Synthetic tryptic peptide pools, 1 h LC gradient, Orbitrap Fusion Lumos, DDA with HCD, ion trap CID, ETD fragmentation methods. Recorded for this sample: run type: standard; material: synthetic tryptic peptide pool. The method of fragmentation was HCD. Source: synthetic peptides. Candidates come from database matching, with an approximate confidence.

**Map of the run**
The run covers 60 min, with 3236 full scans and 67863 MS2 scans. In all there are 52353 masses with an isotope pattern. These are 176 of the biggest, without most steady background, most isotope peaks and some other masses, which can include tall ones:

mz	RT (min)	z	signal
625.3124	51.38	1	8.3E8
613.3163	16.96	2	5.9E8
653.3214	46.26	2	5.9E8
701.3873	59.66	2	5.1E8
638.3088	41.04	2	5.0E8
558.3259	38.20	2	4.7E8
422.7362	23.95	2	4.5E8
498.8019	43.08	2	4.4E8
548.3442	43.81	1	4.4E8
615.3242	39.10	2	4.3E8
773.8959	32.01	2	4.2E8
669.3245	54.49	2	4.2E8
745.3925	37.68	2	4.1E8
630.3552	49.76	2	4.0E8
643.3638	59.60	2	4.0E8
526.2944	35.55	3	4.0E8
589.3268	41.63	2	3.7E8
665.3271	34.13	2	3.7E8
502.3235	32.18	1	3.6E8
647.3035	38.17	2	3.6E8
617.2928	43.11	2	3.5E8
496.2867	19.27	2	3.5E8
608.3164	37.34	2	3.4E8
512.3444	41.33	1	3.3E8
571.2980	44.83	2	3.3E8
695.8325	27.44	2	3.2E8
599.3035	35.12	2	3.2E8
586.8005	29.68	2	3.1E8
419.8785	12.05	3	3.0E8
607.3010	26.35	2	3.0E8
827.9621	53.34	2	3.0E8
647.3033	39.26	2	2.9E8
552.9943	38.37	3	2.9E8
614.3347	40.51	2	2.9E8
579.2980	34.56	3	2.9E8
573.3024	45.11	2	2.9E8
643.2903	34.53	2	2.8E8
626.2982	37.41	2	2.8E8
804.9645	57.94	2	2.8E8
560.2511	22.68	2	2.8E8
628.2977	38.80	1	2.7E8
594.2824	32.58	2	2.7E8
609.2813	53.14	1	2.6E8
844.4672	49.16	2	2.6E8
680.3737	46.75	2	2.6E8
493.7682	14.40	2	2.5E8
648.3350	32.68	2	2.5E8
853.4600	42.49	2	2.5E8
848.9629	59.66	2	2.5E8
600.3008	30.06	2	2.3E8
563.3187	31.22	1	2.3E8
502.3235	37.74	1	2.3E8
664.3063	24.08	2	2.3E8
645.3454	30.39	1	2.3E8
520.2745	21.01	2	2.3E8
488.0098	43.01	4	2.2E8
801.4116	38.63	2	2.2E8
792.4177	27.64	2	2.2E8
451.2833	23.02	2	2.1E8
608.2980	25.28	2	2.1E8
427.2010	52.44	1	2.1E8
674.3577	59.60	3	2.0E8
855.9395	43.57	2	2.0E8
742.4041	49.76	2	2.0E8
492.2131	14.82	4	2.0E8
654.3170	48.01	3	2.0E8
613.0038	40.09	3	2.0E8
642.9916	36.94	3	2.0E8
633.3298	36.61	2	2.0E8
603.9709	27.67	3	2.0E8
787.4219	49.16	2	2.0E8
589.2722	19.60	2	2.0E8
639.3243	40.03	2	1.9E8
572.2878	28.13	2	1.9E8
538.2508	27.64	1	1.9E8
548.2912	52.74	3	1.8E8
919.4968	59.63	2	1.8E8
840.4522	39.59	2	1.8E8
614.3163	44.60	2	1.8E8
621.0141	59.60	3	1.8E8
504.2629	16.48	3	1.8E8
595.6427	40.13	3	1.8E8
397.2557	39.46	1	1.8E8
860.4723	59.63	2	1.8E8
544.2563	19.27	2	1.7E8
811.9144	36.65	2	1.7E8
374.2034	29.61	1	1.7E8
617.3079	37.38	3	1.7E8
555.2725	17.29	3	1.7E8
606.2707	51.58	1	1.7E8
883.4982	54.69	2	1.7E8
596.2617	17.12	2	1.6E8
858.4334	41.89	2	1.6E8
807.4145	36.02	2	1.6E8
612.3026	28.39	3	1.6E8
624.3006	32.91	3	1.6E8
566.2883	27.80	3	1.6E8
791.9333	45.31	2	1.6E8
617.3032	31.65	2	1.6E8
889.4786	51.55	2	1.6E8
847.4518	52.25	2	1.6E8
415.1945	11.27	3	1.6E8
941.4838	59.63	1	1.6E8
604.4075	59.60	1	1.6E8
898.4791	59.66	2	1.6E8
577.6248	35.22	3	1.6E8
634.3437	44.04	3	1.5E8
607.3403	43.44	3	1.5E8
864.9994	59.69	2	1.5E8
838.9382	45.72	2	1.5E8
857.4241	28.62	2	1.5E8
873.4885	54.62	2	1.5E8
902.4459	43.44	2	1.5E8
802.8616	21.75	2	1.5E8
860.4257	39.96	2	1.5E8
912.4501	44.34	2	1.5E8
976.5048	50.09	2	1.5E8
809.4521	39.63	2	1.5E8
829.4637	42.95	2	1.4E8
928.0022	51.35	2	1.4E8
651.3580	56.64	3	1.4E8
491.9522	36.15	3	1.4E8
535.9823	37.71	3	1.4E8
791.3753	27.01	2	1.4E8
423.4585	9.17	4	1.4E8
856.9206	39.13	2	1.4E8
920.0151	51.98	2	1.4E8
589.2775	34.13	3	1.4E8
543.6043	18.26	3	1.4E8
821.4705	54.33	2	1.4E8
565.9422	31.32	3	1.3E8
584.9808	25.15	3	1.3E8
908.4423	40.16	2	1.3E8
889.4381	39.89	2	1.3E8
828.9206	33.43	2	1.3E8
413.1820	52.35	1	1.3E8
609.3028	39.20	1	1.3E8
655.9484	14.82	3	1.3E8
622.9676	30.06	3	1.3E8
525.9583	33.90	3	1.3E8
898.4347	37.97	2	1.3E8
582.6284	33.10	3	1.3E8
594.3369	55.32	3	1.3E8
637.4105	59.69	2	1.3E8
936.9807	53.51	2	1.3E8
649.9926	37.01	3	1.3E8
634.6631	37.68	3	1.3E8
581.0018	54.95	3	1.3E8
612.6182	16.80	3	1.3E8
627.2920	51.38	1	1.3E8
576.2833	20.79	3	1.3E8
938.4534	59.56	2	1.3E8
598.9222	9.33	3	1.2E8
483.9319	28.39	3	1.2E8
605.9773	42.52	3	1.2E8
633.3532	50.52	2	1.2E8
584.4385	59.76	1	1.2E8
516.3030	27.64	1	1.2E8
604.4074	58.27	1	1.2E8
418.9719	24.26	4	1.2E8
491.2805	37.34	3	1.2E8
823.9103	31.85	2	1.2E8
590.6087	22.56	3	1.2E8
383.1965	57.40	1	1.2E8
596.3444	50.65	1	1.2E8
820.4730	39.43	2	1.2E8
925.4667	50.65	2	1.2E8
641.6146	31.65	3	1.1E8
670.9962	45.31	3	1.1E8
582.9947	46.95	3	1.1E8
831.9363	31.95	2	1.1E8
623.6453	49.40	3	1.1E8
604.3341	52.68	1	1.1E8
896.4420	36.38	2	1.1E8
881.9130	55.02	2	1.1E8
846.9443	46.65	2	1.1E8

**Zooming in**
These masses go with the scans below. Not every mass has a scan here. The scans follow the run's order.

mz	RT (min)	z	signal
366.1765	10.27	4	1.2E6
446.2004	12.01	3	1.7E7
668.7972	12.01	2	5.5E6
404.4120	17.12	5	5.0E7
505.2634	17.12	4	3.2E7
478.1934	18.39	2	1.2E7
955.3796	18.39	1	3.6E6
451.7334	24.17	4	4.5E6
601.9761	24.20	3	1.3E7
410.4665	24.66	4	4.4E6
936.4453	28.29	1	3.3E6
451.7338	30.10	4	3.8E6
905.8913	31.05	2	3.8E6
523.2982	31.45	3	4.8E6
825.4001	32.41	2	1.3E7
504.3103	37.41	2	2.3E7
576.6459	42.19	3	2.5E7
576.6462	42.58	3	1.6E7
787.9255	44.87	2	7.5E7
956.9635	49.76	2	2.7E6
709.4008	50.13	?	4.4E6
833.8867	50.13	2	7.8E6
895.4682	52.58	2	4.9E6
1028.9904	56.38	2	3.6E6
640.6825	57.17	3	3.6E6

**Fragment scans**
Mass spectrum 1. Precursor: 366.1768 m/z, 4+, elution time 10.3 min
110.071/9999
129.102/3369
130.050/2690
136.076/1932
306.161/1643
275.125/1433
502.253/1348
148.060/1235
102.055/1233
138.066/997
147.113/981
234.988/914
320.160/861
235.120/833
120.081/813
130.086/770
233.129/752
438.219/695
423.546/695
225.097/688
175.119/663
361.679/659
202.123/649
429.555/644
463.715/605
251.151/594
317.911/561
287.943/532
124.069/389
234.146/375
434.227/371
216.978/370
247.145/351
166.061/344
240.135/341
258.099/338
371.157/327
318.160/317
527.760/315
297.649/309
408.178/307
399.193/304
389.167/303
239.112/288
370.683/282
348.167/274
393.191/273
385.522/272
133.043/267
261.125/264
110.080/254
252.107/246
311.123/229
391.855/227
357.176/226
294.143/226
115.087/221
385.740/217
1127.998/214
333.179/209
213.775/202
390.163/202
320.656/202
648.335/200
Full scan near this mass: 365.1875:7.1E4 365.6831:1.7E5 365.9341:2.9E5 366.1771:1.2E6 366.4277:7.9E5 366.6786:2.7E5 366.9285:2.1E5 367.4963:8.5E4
Peaks accounted for:
- y1, 148.060
- y2, 311.123
- y3, 408.178
- y10^4+, 297.649
- b2, 275.125
- b2^2+, 138.066
- b3, 389.167
- b4, 502.253
- b5^2+, 320.160
- b5^3+, 213.775
- b6^2+, 370.683
- b7^2+, 399.193
- b8^2+, 463.715
- b9^2+, 527.760
- y1-H2O, 130.050
- y3-H2O, 390.163
- b3-H2O, 371.157
- internal-PY-CO, 233.129
- internal-HT, 239.112
- internal-IH, 251.151
- internal-HN, 252.107
- internal-PY, 261.125
- Imm-E, 102.055
- Imm-H, 110.071
- Imm-Y, 136.076
- b5^2+ isotope, 320.656
Ranked matches:
1) HHNIHTGEKPYE: confident, 99%

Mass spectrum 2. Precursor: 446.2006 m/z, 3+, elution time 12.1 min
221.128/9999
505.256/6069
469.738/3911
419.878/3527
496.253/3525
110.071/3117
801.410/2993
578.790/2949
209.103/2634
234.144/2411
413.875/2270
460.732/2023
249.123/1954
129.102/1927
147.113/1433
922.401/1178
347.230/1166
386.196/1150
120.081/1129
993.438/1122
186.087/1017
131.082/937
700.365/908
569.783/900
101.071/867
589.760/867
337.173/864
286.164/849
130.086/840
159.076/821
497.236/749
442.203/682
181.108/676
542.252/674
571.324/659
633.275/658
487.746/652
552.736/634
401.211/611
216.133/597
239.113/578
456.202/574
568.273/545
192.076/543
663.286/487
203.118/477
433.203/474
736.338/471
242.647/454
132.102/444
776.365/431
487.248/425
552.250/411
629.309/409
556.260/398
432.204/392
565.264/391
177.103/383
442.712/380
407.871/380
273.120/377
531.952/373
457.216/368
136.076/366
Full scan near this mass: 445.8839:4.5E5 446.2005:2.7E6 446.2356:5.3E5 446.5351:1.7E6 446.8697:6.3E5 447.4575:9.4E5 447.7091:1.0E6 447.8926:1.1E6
Peaks accounted for:
- y1, 132.102
- y5, 542.252
- y7, 736.338
- y9, 922.401
- y10, 993.438
- y12^2+, 589.760
- y13^2+, 633.275
- b2, 159.076
- y11-H2O^2+, 552.250
- y11-NH3^2+, 552.736
- a2, 131.082
- Imm-Q, 101.071
- Imm-H, 110.071
Ranked matches:
1) ASGQAGEGHHTGDL: confident, 98%

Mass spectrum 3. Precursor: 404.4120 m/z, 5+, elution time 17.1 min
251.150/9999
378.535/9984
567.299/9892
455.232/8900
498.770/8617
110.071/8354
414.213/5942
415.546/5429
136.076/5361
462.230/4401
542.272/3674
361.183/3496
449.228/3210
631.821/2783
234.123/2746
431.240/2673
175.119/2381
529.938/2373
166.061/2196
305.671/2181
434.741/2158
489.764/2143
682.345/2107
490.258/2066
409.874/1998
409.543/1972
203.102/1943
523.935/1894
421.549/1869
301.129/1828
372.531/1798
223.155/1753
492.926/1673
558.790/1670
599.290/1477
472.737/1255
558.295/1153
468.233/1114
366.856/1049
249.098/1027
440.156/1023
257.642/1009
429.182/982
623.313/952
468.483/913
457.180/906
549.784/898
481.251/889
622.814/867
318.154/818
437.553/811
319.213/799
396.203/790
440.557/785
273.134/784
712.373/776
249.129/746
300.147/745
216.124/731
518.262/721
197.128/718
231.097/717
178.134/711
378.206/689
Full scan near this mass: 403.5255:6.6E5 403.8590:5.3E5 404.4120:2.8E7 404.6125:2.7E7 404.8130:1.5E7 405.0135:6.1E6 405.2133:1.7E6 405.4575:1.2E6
Peaks accounted for:
- y1, 175.119
- y3, 361.183
- y4, 462.230
- y5, 599.290
- y5^2+, 300.147
- y6, 712.373
- y7^2+, 434.741
- y8^2+, 498.770
- y9^2+, 567.299
- y9^3+, 378.535
- y10^2+, 631.821
- y10^3+, 421.549
- y11^2+, 682.345
- y11^3+, 455.232
- y12^3+, 492.926
- b2, 251.150
- b3, 414.213
- b4, 542.272
- y8-H2O^2+, 489.764
- y8-NH3^2+, 490.258
- y9-H2O^2+, 558.295
- y9-NH3^2+, 558.790
- y10-H2O^2+, 622.814
- y10-NH3^2+, 623.313
- b3-H2O, 396.203
- a2, 223.155
- internal-TE-CO, 203.102
- internal-TE, 231.097
- internal-HY-CO, 273.134
- internal-HY, 301.129
- internal-HYQ, 429.182
- Imm-H, 110.071
- Imm-Y, 136.076
Ranked matches:
1) LHYQLTEHQRIHTGER: confident, 99%

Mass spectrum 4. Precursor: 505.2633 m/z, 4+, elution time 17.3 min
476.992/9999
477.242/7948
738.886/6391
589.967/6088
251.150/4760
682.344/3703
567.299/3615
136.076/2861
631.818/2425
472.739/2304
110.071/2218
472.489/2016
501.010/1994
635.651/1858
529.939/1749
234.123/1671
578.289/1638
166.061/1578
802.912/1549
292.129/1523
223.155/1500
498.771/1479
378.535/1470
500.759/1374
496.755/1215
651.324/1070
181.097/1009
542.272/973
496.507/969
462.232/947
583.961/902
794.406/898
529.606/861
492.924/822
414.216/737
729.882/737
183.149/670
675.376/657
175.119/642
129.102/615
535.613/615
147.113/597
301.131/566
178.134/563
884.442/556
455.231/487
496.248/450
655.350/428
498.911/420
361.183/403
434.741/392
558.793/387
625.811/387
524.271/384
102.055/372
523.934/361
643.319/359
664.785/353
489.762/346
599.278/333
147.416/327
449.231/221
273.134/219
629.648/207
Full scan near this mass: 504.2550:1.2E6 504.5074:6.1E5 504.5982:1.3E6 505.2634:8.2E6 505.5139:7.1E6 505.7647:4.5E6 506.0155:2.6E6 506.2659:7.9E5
Same neutral mass as scan 3, in a different charge state and at about the same time. Shared peaks include that scan's y7^2+, y8^2+, y9^2+, y9^3+, y10^2+, y11^2+, y11^3+ and y12^3+.
Peaks accounted for:
- y1, 175.119
- y3, 361.183
- y3^2+, 181.097
- y4, 462.232
- y7^2+, 434.741
- y8^2+, 498.771
- y9^2+, 567.299
- y9^3+, 378.535
- y10^2+, 631.818
- y11^2+, 682.344
- y11^3+, 455.231
- y12^2+, 738.886
- y12^3+, 492.924
- y13^2+, 802.912
- y13^3+, 535.613
- y14^2+, 884.442
- y14^3+, 589.967
- y15^3+, 635.651
- y15^4+, 476.992
- b2, 251.150
- b3, 414.216
- b4, 542.272
- b5, 655.350
- y8-H2O^2+, 489.762
- y9-NH3^2+, 558.793
- y12-H2O^2+, 729.882
- y13-NH3^2+, 794.406
- a2, 223.155
- precursor-H2O^4+, 500.759
- precursor-NH3^4+, 501.010
- internal-HY-CO, 273.134
- internal-YQ, 292.129
- internal-HY, 301.131
- Imm-E, 102.055
- Imm-H, 110.071
- Imm-Y, 136.076
- y15^4+ isotope, 477.242
Ranked matches:
1) LHYQLTEHQRIHTGER: confident, 99%

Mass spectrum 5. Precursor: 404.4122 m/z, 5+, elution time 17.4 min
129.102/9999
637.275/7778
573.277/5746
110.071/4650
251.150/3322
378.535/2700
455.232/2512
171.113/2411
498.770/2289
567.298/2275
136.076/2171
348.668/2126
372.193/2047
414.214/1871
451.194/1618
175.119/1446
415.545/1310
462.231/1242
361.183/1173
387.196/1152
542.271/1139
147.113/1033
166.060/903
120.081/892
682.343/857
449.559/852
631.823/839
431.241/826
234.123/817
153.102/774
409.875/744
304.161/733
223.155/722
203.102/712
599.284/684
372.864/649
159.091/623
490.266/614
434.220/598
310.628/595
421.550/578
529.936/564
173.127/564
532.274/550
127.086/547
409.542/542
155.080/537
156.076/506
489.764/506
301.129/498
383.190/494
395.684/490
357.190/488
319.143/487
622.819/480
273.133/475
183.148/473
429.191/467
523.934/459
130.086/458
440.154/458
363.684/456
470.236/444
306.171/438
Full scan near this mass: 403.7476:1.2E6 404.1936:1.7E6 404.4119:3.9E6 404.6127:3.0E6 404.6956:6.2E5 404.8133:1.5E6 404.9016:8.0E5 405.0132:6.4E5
The same neutral mass as scan 4, at another charge and at about the same time. Recurring here: scan 4's y3, y4, y8^2+, y9^2+, y9^3+, y10^2+, y11^2+ and y11^3+.
Peaks accounted for:
- y1, 175.119
- y2, 304.161
- y3, 361.183
- y4, 462.231
- y5, 599.284
- y8^2+, 498.770
- y9^2+, 567.298
- y9^3+, 378.535
- y10^2+, 631.823
- y10^3+, 421.550
- y11^2+, 682.343
- y11^3+, 455.232
- b2, 251.150
- b3, 414.214
- b4, 542.271
- y8-H2O^2+, 489.764
- y10-H2O^2+, 622.819
- b7-H2O^2+, 434.220
- a2, 223.155
- internal-HYQ, 429.191
- Imm-H, 110.071
- Imm-Y, 136.076
- y8-H2O^2+ isotope, 490.266
Ranked matches:
1) LHYQLTEHQRIHTGER: confident, 99%

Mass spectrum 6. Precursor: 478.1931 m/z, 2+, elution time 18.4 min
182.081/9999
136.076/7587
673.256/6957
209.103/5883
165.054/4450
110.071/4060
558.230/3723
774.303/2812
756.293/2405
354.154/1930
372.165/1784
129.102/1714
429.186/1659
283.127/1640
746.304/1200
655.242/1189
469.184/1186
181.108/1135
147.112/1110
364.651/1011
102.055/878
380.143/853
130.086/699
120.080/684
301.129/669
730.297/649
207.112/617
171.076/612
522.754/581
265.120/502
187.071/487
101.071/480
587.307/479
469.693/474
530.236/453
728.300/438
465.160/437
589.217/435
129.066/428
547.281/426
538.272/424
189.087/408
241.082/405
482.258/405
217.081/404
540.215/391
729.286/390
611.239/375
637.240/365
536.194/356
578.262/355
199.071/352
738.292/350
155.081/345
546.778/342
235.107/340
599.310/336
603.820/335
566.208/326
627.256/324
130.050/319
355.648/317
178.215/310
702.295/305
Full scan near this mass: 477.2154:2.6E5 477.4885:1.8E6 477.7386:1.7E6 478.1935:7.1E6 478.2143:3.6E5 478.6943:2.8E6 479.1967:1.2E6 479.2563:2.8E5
Peaks accounted for:
- y1, 182.081
- y2, 283.127
- b2, 209.103
- b3, 372.165
- b4, 429.186
- b5, 558.230
- b6, 673.256
- b7, 774.303
- y2-H2O, 265.120
- y3-H2O, 380.143
- y5-H2O, 566.208
- b3-H2O, 354.154
- b5-H2O, 540.215
- b6-H2O, 655.242
- b7-H2O, 756.293
- a2, 181.108
- a5, 530.236
- a7, 746.304
- precursor-H2O^2+, 469.184
- internal-GE, 187.071
- internal-DT-CO, 189.087
- internal-DT-H2O, 199.071
- internal-AY-CO, 207.112
- internal-DT, 217.081
- internal-AY, 235.107
- internal-YGED, 465.160
- Imm-E, 102.055
- Imm-H, 110.071
- Imm-Y, 136.076
- precursor-H2O^2+ isotope, 469.693
Ranked matches:
1) HAYGEDTY: confident, 99%

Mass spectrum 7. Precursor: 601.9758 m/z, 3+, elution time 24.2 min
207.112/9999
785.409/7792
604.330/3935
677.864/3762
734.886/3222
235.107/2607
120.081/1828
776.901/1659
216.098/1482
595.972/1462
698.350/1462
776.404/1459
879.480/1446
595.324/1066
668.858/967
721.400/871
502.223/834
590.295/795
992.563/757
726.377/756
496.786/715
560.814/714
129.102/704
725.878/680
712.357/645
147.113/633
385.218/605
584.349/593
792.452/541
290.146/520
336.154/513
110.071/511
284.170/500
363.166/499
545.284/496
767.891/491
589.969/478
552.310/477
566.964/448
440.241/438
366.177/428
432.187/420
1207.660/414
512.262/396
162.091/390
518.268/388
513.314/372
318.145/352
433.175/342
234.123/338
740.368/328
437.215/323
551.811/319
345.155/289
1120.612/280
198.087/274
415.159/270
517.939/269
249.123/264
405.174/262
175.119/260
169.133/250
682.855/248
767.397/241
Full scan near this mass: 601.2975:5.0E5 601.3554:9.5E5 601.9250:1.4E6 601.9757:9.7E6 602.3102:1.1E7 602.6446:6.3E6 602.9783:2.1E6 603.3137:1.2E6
Peaks accounted for:
- y1, 147.113
- y2, 284.170
- y3, 385.218
- y4, 513.314
- y5, 584.349
- y6, 721.400
- y7, 792.452
- y8, 879.480
- y8^2+, 440.241
- y9, 992.563
- y9^2+, 496.786
- y10, 1120.612
- y10^2+, 560.814
- y11, 1207.660
- y11^2+, 604.330
- y12^2+, 677.864
- y13^2+, 734.886
- y14^2+, 785.409
- b2, 235.107
- b3, 336.154
- y1-H2O, 129.102
- y10-H2O^2+, 551.811
- y11-H2O^2+, 595.324
- y12-H2O^2+, 668.858
- y13-H2O^2+, 725.878
- y13-NH3^2+, 726.377
- y14-H2O^2+, 776.404
- y14-NH3^2+, 776.901
- b3-H2O, 318.145
- b4-H2O, 432.187
- b4-NH3, 433.175
- a2, 207.112
- precursor-H2O^3+, 595.972
- internal-TN-H2O, 198.087
- internal-TN, 216.098
- internal-FT, 249.123
- internal-FTN-H2O, 345.155
- internal-FTN, 363.166
- Imm-H, 110.071
- Imm-F, 120.081
Ranked matches:
1) SFTNFSQLSAHAKTHK: confident, 99%

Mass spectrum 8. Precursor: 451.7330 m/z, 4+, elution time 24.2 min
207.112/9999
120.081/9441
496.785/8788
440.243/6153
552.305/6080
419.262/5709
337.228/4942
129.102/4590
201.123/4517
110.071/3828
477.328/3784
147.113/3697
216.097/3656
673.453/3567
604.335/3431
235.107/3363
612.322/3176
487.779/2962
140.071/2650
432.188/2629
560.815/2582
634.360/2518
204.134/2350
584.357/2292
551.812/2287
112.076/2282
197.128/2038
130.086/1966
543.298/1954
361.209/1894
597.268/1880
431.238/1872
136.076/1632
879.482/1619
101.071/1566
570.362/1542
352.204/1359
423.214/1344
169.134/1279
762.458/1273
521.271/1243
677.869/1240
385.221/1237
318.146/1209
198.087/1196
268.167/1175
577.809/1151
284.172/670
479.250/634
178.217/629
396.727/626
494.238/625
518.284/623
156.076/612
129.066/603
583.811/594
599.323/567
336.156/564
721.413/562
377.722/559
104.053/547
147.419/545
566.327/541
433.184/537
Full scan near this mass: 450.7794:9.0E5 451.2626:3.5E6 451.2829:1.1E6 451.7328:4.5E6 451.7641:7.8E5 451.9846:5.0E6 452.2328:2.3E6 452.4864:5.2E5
The same neutral mass as scan 7, in a different charge state and at about the same time. The peaks in common include scan 7's y5, y6, y8, y8^2+, y9^2+, y10^2+, y11^2+ and y12^2+.
Peaks accounted for:
- y1, 147.113
- y2, 284.172
- y3, 385.221
- y5, 584.357
- y6, 721.413
- y6^2+, 361.209
- y7^2+, 396.727
- y8, 879.482
- y8^2+, 440.243
- y9^2+, 496.785
- y10^2+, 560.815
- y11^2+, 604.335
- y12^2+, 677.869
- b2, 235.107
- b3, 336.156
- b5, 597.268
- y1-H2O, 129.102
- y1-NH3, 130.086
- y6-H2O^2+, 352.204
- y8-H2O^2+, 431.238
- y9-H2O^2+, 487.779
- y10-H2O^2+, 551.812
- y10-NH3^2+, 552.305
- b3-H2O, 318.146
- b4-H2O, 432.188
- a2, 207.112
- internal-TN-H2O, 198.087
- internal-LS, 201.123
- internal-TN, 216.097
- Imm-Q, 101.071
- Imm-H, 110.071
- Imm-F, 120.081
- b4-H2O isotope, 433.184
Ranked matches:
1) SFTNFSQLSAHAKTHK: confident, 99%

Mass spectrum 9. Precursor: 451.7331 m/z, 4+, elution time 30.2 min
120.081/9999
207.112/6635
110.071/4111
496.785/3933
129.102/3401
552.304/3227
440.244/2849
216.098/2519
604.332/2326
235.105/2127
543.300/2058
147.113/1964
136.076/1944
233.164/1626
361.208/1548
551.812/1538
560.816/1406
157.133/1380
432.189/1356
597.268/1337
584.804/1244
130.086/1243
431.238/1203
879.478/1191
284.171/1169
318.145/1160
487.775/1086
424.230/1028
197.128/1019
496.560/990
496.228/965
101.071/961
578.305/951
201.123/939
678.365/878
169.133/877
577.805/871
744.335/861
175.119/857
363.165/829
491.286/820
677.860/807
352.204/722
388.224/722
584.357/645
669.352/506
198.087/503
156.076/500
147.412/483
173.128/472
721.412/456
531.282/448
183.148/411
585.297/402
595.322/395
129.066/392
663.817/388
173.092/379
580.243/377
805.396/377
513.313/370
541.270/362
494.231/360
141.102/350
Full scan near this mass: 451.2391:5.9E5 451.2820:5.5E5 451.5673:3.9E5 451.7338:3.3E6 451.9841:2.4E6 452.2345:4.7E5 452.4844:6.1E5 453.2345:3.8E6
Same precursor as scan 8, but 6 min later. The peaks in common include scan 8's y6, y6^2+, y8, y8^2+, y9^2+, y10^2+, y11^2+ and y12^2+.
Peaks accounted for:
- y1, 147.113
- y2, 284.171
- y4, 513.313
- y5, 584.357
- y6, 721.412
- y6^2+, 361.208
- y8, 879.478
- y8^2+, 440.244
- y9^2+, 496.785
- y10^2+, 560.816
- y11^2+, 604.332
- y12^2+, 677.860
- b2, 235.105
- b5, 597.268
- y1-H2O, 129.102
- y1-NH3, 130.086
- y6-H2O^2+, 352.204
- y8-H2O^2+, 431.238
- y9-H2O^2+, 487.775
- y10-H2O^2+, 551.812
- y10-NH3^2+, 552.304
- y11-H2O^2+, 595.322
- y12-NH3^2+, 669.352
- b3-H2O, 318.145
- b4-H2O, 432.189
- b5-NH3, 580.243
- a2, 207.112
- internal-LS-CO, 173.128
- internal-TN-H2O, 198.087
- internal-LS, 201.123
- internal-TN, 216.098
- internal-FTN, 363.165
- Imm-Q, 101.071
- Imm-H, 110.071
- Imm-F, 120.081
- y12^2+ isotope, 678.365
Ranked matches:
1) SFTNFSQLSAHAKTHK: confident, 99%

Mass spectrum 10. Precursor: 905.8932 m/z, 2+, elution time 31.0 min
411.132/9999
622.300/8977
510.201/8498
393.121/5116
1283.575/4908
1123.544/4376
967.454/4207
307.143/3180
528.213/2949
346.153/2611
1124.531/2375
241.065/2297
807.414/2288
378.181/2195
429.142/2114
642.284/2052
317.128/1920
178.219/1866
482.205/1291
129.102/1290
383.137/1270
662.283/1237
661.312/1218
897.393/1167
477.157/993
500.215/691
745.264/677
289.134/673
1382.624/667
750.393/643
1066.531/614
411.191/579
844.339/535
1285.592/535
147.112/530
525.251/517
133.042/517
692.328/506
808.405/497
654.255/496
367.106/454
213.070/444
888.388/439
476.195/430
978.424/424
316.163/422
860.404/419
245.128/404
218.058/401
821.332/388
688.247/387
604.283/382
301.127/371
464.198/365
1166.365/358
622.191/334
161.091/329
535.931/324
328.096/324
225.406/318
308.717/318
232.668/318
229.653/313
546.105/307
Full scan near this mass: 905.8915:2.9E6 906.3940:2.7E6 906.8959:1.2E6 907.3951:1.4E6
Peaks accounted for:
- y1, 147.112
- y2, 307.143
- y3, 378.181
- y4, 525.251
- y5, 622.300
- y6, 750.393
- y7, 807.414
- y8, 967.454
- y9, 1066.531
- y10, 1123.544
- y11, 1283.575
- y11^2+, 642.284
- y12, 1382.624
- b2, 241.065
- b3, 328.096
- b4, 429.142
- b5, 528.213
- b6, 688.247
- b7, 745.264
- b8, 844.339
- y1-H2O, 129.102
- y2-H2O, 289.134
- b4-H2O, 411.132
- b5-H2O, 510.201
- a2, 213.070
- a5, 500.215
- precursor-NH3^2+, 897.393
- internal-C[+57.0215]G, 218.058
- internal-PF, 245.128
- internal-PFA, 316.163
- internal-VC[+57.0215]G, 317.128
- internal-C[+57.0215]GK, 346.153
- internal-PFAC[+57.0215], 476.195
- internal-C[+57.0215]GVC[+57.0215], 477.157
- Imm-C(cam), 133.042
- y7 isotope, 808.405
- y10 isotope, 1124.531
Ranked matches:
1) C[+39.9949]PSTVC[+57.0215]GVC[+57.0215]GKPFAC[+57.0215]K: leaning, 75%

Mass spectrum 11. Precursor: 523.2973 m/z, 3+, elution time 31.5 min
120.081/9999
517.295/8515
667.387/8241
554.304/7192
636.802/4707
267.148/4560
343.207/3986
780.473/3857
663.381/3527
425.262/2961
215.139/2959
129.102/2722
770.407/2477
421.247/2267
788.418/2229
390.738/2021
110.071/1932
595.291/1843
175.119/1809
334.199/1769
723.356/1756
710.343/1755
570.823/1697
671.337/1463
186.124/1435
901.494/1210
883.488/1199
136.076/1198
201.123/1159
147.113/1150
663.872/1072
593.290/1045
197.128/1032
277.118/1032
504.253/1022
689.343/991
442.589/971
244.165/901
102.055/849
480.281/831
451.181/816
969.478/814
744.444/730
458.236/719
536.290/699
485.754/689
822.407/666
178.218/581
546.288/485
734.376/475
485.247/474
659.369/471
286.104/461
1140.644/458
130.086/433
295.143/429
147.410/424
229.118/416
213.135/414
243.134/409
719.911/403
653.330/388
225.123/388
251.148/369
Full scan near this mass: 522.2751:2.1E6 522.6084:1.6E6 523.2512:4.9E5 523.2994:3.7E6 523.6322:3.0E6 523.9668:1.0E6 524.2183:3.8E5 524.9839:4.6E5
Peaks accounted for:
- y1, 175.119
- y3, 425.262
- y3^2+, 213.135
- y4, 554.304
- y5, 667.387
- y5^2+, 334.199
- y6, 780.473
- y6^2+, 390.738
- y10, 1140.644
- y10^2+, 570.823
- y12^2+, 663.381
- y12^3+, 442.589
- y13^3+, 480.281
- b2, 243.134
- b7, 689.343
- b8, 788.418
- b9, 901.494
- y4-H2O, 536.290
- b2-H2O, 225.123
- b7-H2O, 671.337
- b8-H2O, 770.407
- b9-H2O, 883.488
- a1, 102.055
- a2, 215.139
- precursor-H2O^3+, 517.295
- internal-GK, 186.124
- internal-HL, 251.148
- Imm-H, 110.071
- y12^2+ isotope, 663.872
Ranked matches:
1) ELGKSSSVLLEHLR: confident, 99%

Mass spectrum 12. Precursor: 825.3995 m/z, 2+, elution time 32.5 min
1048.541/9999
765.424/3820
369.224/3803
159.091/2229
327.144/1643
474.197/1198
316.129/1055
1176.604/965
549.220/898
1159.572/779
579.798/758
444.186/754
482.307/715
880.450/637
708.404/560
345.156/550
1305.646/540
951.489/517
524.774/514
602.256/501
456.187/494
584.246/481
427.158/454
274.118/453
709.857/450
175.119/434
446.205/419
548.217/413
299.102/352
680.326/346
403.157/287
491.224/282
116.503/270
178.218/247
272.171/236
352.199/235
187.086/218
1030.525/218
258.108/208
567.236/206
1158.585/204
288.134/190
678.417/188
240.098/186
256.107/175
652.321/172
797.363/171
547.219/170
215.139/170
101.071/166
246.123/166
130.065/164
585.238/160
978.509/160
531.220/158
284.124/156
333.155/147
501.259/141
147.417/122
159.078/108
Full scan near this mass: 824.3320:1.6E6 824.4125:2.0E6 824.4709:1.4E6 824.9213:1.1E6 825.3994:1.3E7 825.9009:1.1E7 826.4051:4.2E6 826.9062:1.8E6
Peaks accounted for:
- y1, 175.119
- y2, 272.171
- y3, 369.224
- y4, 482.307
- y6, 708.404
- y7, 765.424
- y8, 880.450
- y9, 951.489
- y10, 1048.541
- y10^2+, 524.774
- y11, 1176.604
- y12, 1305.646
- b2, 159.078
- b3, 345.156
- b4, 474.197
- b5, 602.256
- y3-NH3, 352.199
- y10-H2O, 1030.525
- y11-H2O, 1158.585
- y11-NH3, 1159.572
- y11-H2O^2+, 579.798
- b3-H2O, 327.144
- b4-H2O, 456.187
- b5-H2O, 584.246
- a4, 446.205
- internal-EQ-H2O, 240.098
- internal-SW-CO, 246.123
- internal-SW-H2O, 256.107
- internal-EQ, 258.108
- internal-SW, 274.118
- internal-PAD, 284.124
- internal-WE-CO, 288.134
- internal-WE, 316.129
- internal-SWE, 403.157
- internal-WEQ, 444.186
- internal-SWEQ, 531.220
- internal-PADGPE, 567.236
- Imm-Q, 101.071
- Imm-W, 159.091
Ranked matches:
1) ASWEQPADGPELPPR: confident, 99%

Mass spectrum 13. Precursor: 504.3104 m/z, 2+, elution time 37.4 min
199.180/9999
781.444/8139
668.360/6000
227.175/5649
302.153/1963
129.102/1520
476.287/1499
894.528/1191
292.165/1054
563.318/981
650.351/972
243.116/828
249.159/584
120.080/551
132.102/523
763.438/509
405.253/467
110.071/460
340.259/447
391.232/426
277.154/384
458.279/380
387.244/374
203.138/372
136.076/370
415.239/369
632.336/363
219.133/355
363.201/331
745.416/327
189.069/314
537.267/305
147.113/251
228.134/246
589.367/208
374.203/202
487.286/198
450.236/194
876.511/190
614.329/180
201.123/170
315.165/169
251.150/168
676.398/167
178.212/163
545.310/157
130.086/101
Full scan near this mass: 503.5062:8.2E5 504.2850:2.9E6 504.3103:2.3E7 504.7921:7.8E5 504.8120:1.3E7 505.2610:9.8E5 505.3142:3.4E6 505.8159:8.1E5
Peaks accounted for:
- y1, 132.102
- y2, 219.133
- y6, 668.360
- y7, 781.444
- y8, 894.528
- b2, 227.175
- b3, 340.259
- b8, 876.511
- y2-H2O, 201.123
- y5-H2O, 487.286
- y6-H2O, 650.351
- y7-H2O, 763.438
- a2, 199.180
- internal-IY-CO, 249.159
- internal-IY, 277.154
- internal-YK, 292.165
- internal-YKA, 363.201
- internal-KASS, 374.203
- internal-IYK, 405.253
- internal-YKAS, 450.236
- internal-IYKA, 476.287
- Imm-Y, 136.076
Ranked matches:
1) LLIYKASSL: confident, 99%

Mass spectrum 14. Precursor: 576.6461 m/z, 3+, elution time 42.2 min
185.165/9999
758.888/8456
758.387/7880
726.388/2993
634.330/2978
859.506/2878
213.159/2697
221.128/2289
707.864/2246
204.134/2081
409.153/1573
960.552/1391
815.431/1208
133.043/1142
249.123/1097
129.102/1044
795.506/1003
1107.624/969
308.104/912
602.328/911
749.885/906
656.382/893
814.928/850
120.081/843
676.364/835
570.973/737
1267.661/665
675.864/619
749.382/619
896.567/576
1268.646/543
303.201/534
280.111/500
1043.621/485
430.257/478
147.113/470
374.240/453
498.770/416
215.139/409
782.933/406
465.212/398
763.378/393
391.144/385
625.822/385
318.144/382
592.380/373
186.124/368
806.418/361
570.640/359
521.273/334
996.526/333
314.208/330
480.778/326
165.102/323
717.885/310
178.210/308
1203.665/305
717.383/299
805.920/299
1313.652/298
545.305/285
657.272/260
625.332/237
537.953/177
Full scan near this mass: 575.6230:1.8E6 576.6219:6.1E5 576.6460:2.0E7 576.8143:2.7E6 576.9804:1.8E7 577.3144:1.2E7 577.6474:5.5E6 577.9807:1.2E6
Peaks accounted for:
- y1, 147.113
- y2, 204.134
- y3, 303.201
- y4, 374.240
- y5, 521.273
- y8, 859.506
- y8^2+, 430.257
- y9, 960.552
- y9^2+, 480.778
- y10, 1107.624
- y11, 1267.661
- y11^2+, 634.330
- y12^2+, 707.864
- y13^2+, 758.387
- y14^2+, 814.928
- b2, 213.159
- b3, 314.208
- y1-H2O, 129.102
- y2-H2O, 186.124
- y8-CH4SO, 795.506
- y9-CH4SO, 896.567
- y10-CH4SO, 1043.621
- y10-H2O^2+, 545.305
- y11-CH4SO, 1203.665
- y11-CH4SO^2+, 602.328
- y11-NH3^2+, 625.822
- y12-CH4SO^2+, 675.864
- y13-CH4SO^2+, 726.388
- y13-H2O^2+, 749.382
- y14-CH4SO^2+, 782.933
- y14-H2O^2+, 805.920
- y14-NH3^2+, 806.418
- a2, 185.165
- precursor-H2O^3+, 570.640
- precursor-NH3^3+, 570.973
- internal-IT, 215.139
- internal-TF-CO, 221.128
- internal-TF, 249.123
- internal-FC[+57.0215]-CO, 280.111
- internal-FC[+57.0215], 308.104
- internal-M[+15.9949]AV, 318.144
- internal-TFC[+57.0215]-H2O, 391.144
- internal-TFC[+57.0215], 409.153
- internal-PKLM[+15.9949]AV, 656.382
- Imm-F, 120.081
- Imm-C(cam), 133.043
- y12-CH4SO^2+ isotope, 676.364
- y13-H2O^2+ isotope, 749.885
- y13^2+ isotope, 758.888
- y14^2+ isotope, 815.431
- y11 isotope, 1268.646
Ranked matches:
1) VITFC[+57.0215]FTPKLM[+15.9949]AVGK: confident, 99%

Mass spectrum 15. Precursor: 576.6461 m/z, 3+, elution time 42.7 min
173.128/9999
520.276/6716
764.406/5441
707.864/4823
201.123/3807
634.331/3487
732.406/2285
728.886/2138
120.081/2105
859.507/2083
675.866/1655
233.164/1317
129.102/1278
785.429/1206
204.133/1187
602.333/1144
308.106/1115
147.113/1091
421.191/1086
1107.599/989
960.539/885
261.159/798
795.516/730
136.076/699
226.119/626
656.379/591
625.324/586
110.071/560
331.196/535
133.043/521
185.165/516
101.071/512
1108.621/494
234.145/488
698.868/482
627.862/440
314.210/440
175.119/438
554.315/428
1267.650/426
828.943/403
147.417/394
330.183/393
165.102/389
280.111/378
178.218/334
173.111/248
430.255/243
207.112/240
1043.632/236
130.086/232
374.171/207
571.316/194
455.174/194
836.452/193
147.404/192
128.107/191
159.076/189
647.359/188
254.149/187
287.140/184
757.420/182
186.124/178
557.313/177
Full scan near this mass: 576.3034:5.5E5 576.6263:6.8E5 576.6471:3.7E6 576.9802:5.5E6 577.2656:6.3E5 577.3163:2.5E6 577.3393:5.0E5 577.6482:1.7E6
The same precursor as scan 14. Recurring here: that scan's y1, y2, y8, y8^2+, y9, y11, y11^2+ and y12^2+.
Peaks accounted for:
- y1, 147.113
- y2, 204.133
- y8, 859.507
- y8^2+, 430.255
- y9, 960.539
- y10^2+, 554.315
- y11, 1267.650
- y11^2+, 634.331
- y12^2+, 707.864
- b3, 314.210
- y1-H2O, 129.102
- y1-NH3, 130.086
- y2-H2O, 186.124
- y8-CH4SO, 795.516
- y10-CH4SO, 1043.632
- y11-CH4SO^2+, 602.333
- y11-H2O^2+, 625.324
- y12-CH4SO^2+, 675.866
- y12-H2O^2+, 698.868
- a2, 185.165
- internal-FC[+57.0215]F, 455.174
- internal-PKLM[+15.9949]A, 557.313
- internal-PKLM[+15.9949]AV, 656.379
- Imm-F, 120.081
- Imm-C(cam), 133.043
Ranked matches:
1) VITFC[+57.0215]FTPKLM[+15.9949]AVGK: leaning, 80%
2) VTIFC[+57.0215]FTPKLM[+15.9949]AVGK: doubtful, 20%
The peaks leave doubt about the order of one residue pair.

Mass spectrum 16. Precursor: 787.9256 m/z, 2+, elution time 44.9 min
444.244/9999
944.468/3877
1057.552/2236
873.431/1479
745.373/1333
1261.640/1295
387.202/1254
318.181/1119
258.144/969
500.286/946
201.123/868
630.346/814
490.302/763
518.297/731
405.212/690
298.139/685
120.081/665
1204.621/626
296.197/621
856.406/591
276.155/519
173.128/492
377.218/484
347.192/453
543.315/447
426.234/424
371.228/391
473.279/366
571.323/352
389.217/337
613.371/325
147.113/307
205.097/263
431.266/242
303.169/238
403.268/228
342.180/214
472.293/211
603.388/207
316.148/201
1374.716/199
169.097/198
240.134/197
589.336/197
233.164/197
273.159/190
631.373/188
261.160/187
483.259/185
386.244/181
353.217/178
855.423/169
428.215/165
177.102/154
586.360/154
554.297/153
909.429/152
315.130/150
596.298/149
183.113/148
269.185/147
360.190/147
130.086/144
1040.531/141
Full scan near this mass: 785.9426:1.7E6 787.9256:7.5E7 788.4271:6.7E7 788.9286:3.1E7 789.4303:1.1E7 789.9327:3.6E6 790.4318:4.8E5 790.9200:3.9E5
Peaks accounted for:
- y1, 147.113
- y2, 276.155
- y3, 347.192
- y4, 444.244
- y5, 543.315
- y6, 630.346
- y7, 745.373
- y8, 873.431
- y9, 944.468
- y10, 1057.552
- y11, 1204.621
- y12, 1261.640
- y13, 1374.716
- b2, 201.123
- b4, 371.228
- b5, 518.297
- y1-NH3, 130.086
- y2-H2O, 258.144
- y4-H2O, 426.234
- y8-H2O, 855.423
- y8-NH3, 856.406
- y8-H2O^2+, 428.215
- y10-NH3, 1040.531
- b2-H2O, 183.113
- b3-H2O, 296.197
- b4-H2O, 353.217
- b5-H2O, 500.286
- b6-H2O, 613.371
- a2, 173.128
- a5, 490.302
- internal-PA, 169.097
- internal-GF-CO, 177.102
- internal-GF, 205.097
- internal-FL-CO, 233.164
- internal-FL, 261.160
- internal-PAE, 298.139
- internal-AQD, 315.130
- internal-LGF, 318.181
- internal-GFLA, 389.217
- internal-SLGF, 405.212
- internal-LGFL, 431.266
- Imm-F, 120.081
Ranked matches:
1) LSLGFLAQDSVPAEK: confident, 99%

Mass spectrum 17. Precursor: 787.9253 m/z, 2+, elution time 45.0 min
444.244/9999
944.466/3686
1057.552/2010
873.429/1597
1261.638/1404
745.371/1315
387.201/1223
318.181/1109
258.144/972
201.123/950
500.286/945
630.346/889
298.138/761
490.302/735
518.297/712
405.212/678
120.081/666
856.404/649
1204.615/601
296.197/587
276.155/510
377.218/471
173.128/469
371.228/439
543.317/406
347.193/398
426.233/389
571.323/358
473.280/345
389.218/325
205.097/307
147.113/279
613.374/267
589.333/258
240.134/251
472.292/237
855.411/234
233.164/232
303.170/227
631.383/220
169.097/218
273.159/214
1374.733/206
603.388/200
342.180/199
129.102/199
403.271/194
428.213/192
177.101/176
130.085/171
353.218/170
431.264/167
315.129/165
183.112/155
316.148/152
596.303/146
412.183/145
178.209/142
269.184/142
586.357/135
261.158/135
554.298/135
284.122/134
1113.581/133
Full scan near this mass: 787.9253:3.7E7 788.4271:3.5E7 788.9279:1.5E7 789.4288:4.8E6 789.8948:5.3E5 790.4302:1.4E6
The same precursor as scan 16 and at about the same time. Recurring here: that scan's y6, y7, y8, y9, y10, y11, y12 and y13.
Peaks accounted for:
- y1, 147.113
- y2, 276.155
- y3, 347.193
- y4, 444.244
- y5, 543.317
- y6, 630.346
- y7, 745.371
- y8, 873.429
- y9, 944.466
- y10, 1057.552
- y11, 1204.615
- y12, 1261.638
- y13, 1374.733
- b2, 201.123
- b4, 371.228
- b5, 518.297
- b6, 631.383
- y1-H2O, 129.102
- y1-NH3, 130.085
- y2-H2O, 258.144
- y4-H2O, 426.233
- y8-H2O, 855.411
- y8-NH3, 856.404
- y8-H2O^2+, 428.213
- b2-H2O, 183.112
- b3-H2O, 296.197
- b4-H2O, 353.218
- b5-H2O, 500.286
- b6-H2O, 613.374
- a2, 173.128
- a5, 490.302
- a6, 603.388
- internal-PA, 169.097
- internal-GF-CO, 177.101
- internal-GF, 205.097
- internal-FL-CO, 233.164
- internal-FL, 261.158
- internal-PAE, 298.138
- internal-AQD, 315.129
- internal-LGF, 318.181
- internal-GFLA, 389.218
- internal-SLGF, 405.212
- internal-LGFL, 431.264
- Imm-F, 120.081
Ranked matches:
1) LSLGFLAQDSVPAEK: confident, 99%

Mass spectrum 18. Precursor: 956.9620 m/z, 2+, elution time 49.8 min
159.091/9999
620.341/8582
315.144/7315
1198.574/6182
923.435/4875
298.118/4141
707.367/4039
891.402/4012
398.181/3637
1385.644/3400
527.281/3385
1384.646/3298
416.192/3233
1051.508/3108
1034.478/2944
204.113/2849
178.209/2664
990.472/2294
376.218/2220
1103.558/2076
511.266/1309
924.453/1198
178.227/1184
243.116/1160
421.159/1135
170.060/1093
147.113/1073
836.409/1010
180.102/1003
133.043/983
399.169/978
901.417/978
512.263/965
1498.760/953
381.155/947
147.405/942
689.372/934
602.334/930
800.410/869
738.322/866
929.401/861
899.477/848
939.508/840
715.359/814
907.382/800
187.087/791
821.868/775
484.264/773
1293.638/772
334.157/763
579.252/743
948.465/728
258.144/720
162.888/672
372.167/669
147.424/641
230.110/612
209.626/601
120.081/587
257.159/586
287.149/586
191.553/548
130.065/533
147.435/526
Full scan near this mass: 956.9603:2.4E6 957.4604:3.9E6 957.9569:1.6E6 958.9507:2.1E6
Peaks accounted for:
- y1, 147.113
- y3, 376.218
- y5, 620.341
- y6, 707.367
- y7, 836.409
- y8, 923.435
- y9, 1051.508
- y10, 1198.574
- y11, 1384.646
- b2, 315.144
- b3, 416.192
- b5, 715.359
- b7, 990.472
- y2-H2O, 257.159
- y2-NH3, 258.144
- y5-H2O, 602.334
- y6-H2O, 689.372
- y9-NH3, 1034.478
- b2-NH3, 298.118
- b3-H2O, 398.181
- b3-NH3, 399.169
- b4-H2O, 511.266
- a2, 287.149
- precursor-NH3^2+, 948.465
- internal-QT, 230.110
- internal-WF, 334.157
- Imm-F, 120.081
- Imm-W, 159.091
- y8 isotope, 924.453
- y11 isotope, 1385.644
Ranked matches:
1) WQTLWFQSESPFTQK: confident, 99%

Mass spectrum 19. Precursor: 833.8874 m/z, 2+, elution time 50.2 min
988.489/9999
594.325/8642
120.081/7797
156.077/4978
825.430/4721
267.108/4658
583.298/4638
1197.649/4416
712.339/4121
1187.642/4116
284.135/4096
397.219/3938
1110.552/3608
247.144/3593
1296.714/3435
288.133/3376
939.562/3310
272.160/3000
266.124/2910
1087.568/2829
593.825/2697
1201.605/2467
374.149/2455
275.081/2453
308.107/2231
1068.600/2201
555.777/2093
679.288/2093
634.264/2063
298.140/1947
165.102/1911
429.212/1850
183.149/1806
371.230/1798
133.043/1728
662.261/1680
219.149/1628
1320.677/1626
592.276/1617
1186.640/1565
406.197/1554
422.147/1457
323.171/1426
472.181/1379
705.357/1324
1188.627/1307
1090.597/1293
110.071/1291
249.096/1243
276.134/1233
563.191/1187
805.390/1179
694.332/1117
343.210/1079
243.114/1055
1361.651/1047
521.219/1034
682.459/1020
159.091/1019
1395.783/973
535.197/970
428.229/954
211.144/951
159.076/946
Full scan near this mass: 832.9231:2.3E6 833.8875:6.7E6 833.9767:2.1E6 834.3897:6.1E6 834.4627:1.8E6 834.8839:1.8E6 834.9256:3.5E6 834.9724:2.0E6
Peaks accounted for:
- y1, 156.077
- y2, 284.135
- y3, 397.219
- y4, 583.298
- y5, 712.339
- y6, 825.430
- y7, 988.489
- y8, 1087.568
- y9, 1201.605
- y10, 1361.651
- b2, 159.076
- b6, 679.288
- y2-H2O, 266.124
- y2-NH3, 267.108
- y5-H2O, 694.332
- b3-H2O, 288.133
- b5-NH3, 563.191
- b6-NH3, 662.261
- internal-C[+57.0215]N, 275.081
- internal-FC[+57.0215], 308.107
- internal-C[+57.0215]NV, 374.149
- internal-YLE, 406.197
- internal-FC[+57.0215]N, 422.147
- internal-WIQ, 428.229
- internal-LEW, 429.212
- internal-FC[+57.0215]NV, 521.219
- internal-YLEW, 592.276
- Imm-H, 110.071
- Imm-F, 120.081
- Imm-C(cam), 133.043
- Imm-W, 159.091
Ranked matches:
1) ASFC[+57.0215]NVYLEWIQH: confident, 99%

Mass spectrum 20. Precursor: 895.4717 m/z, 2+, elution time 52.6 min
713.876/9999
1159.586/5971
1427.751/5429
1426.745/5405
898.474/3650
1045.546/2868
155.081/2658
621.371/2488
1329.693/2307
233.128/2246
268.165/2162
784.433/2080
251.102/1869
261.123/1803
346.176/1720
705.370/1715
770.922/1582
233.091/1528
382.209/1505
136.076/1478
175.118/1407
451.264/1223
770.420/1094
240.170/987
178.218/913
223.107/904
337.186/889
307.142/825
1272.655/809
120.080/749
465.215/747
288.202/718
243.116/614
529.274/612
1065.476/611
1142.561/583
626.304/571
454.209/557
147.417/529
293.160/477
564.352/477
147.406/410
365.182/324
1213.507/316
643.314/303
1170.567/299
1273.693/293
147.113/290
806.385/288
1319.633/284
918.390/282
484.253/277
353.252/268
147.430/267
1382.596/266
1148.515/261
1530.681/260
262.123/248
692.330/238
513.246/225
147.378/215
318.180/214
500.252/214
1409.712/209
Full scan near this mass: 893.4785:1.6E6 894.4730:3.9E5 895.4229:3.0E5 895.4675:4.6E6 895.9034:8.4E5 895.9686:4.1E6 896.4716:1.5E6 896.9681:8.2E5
Peaks accounted for:
- y1, 175.118
- y2, 288.202
- y3, 451.264
- y4, 564.352
- y5, 621.371
- y6, 784.433
- y7, 898.474
- y8, 1045.546
- y9, 1159.586
- y11, 1329.693
- y12, 1426.745
- y12^2+, 713.876
- y13^2+, 770.420
- b2, 251.102
- y9-NH3, 1142.561
- y12-NH3, 1409.712
- b2-H2O, 233.091
- b3-H2O, 346.176
- b5-H2O, 500.252
- a2, 223.107
- internal-PG, 155.081
- internal-NF, 262.123
- internal-LPG, 268.165
- internal-PGIN, 382.209
- internal-PGINF, 529.274
- internal-PGINFN, 643.314
- Imm-F, 120.080
- Imm-Y, 136.076
- y13^2+ isotope, 770.922
- y12 isotope, 1427.751
Ranked matches:
1) YSLPGINFNYGLYIR: confident, 99%

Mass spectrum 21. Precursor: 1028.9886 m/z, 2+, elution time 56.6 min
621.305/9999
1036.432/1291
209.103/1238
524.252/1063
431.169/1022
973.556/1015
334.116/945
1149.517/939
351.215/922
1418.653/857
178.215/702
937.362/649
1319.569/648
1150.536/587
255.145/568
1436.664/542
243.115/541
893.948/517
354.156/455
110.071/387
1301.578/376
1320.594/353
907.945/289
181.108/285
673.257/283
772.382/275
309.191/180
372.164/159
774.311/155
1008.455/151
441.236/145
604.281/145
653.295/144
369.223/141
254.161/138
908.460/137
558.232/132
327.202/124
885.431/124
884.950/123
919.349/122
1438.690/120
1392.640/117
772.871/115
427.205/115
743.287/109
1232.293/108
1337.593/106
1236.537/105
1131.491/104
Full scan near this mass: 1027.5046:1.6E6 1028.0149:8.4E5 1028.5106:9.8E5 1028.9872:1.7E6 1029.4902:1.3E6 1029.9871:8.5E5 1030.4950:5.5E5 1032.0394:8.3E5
Peaks accounted for: no ion series assigned
Ranked matches: no peptide assigned

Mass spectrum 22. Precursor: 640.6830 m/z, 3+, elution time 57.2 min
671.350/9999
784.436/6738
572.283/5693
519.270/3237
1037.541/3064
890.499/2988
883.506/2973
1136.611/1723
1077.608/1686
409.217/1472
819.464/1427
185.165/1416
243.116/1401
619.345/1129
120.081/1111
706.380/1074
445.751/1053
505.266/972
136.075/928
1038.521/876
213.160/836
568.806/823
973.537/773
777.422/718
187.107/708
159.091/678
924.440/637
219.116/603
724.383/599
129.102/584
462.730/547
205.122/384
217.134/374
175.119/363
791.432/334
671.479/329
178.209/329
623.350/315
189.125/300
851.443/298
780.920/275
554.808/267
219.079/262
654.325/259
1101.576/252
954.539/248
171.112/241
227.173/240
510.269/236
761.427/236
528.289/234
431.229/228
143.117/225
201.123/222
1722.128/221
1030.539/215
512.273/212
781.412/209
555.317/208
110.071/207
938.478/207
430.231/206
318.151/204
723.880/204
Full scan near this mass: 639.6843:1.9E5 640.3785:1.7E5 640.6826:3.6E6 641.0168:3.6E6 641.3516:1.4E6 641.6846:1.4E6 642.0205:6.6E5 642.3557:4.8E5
Peaks accounted for:
- y1, 175.119
- y3, 409.217
- y4, 572.283
- y5, 671.350
- y6, 784.436
- y7, 883.506
- y8, 1030.539
- y9, 1101.576
- b2, 187.107
- b4, 430.231
- b6, 706.380
- b7, 819.464
- b8, 890.499
- b8^2+, 445.751
- b9, 1037.541
- b9^2+, 519.270
- b10, 1136.611
- b10^2+, 568.806
- y5-NH3, 654.325
- b9-CH4SO, 973.537
- b9-H2O^2+, 510.269
- precursor-CH4SO^3+, 619.345
- internal-VI-CO, 185.165
- internal-VI, 213.160
- internal-AM[+15.9949], 219.079
- internal-LL, 227.173
- internal-AM[+15.9949]V, 318.151
- internal-LAM[+15.9949]V, 431.229
- Imm-F, 120.081
- Imm-Y, 136.075
Ranked matches:
1) VSDKYLLAM[+15.9949]VIVYFSR: confident, 99%

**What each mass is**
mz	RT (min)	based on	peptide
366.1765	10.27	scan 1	HHNIHTGEKPYE
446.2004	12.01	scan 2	ASGQAGEGHHTGDL
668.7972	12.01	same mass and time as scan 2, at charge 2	ASGQAGEGHHTGDL
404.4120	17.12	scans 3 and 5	LHYQLTEHQRIHTGER
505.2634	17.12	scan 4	LHYQLTEHQRIHTGER
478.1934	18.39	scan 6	HAYGEDTY
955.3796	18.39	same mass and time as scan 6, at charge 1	HAYGEDTY
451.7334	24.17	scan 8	SFTNFSQLSAHAKTHK
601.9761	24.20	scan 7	SFTNFSQLSAHAKTHK
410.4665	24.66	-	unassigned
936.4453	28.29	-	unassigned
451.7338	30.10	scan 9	SFTNFSQLSAHAKTHK
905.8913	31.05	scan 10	C[+39.9949]PSTVC[+57.0215]GVC[+57.0215]GKPFAC[+57.0215]K (uncertain)
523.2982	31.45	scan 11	ELGKSSSVLLEHLR
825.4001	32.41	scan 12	ASWEQPADGPELPPR
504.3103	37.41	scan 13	LLIYKASSL
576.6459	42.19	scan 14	VITFC[+57.0215]FTPKLM[+15.9949]AVGK
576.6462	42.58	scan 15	VITFC[+57.0215]FTPKLM[+15.9949]AVGK (uncertain)
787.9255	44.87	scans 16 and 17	LSLGFLAQDSVPAEK
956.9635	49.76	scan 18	WQTLWFQSESPFTQK
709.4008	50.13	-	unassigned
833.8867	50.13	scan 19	ASFC[+57.0215]NVYLEWIQH
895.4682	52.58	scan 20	YSLPGINFNYGLYIR
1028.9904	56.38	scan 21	unassigned
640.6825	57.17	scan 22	VSDKYLLAM[+15.9949]VIVYFSR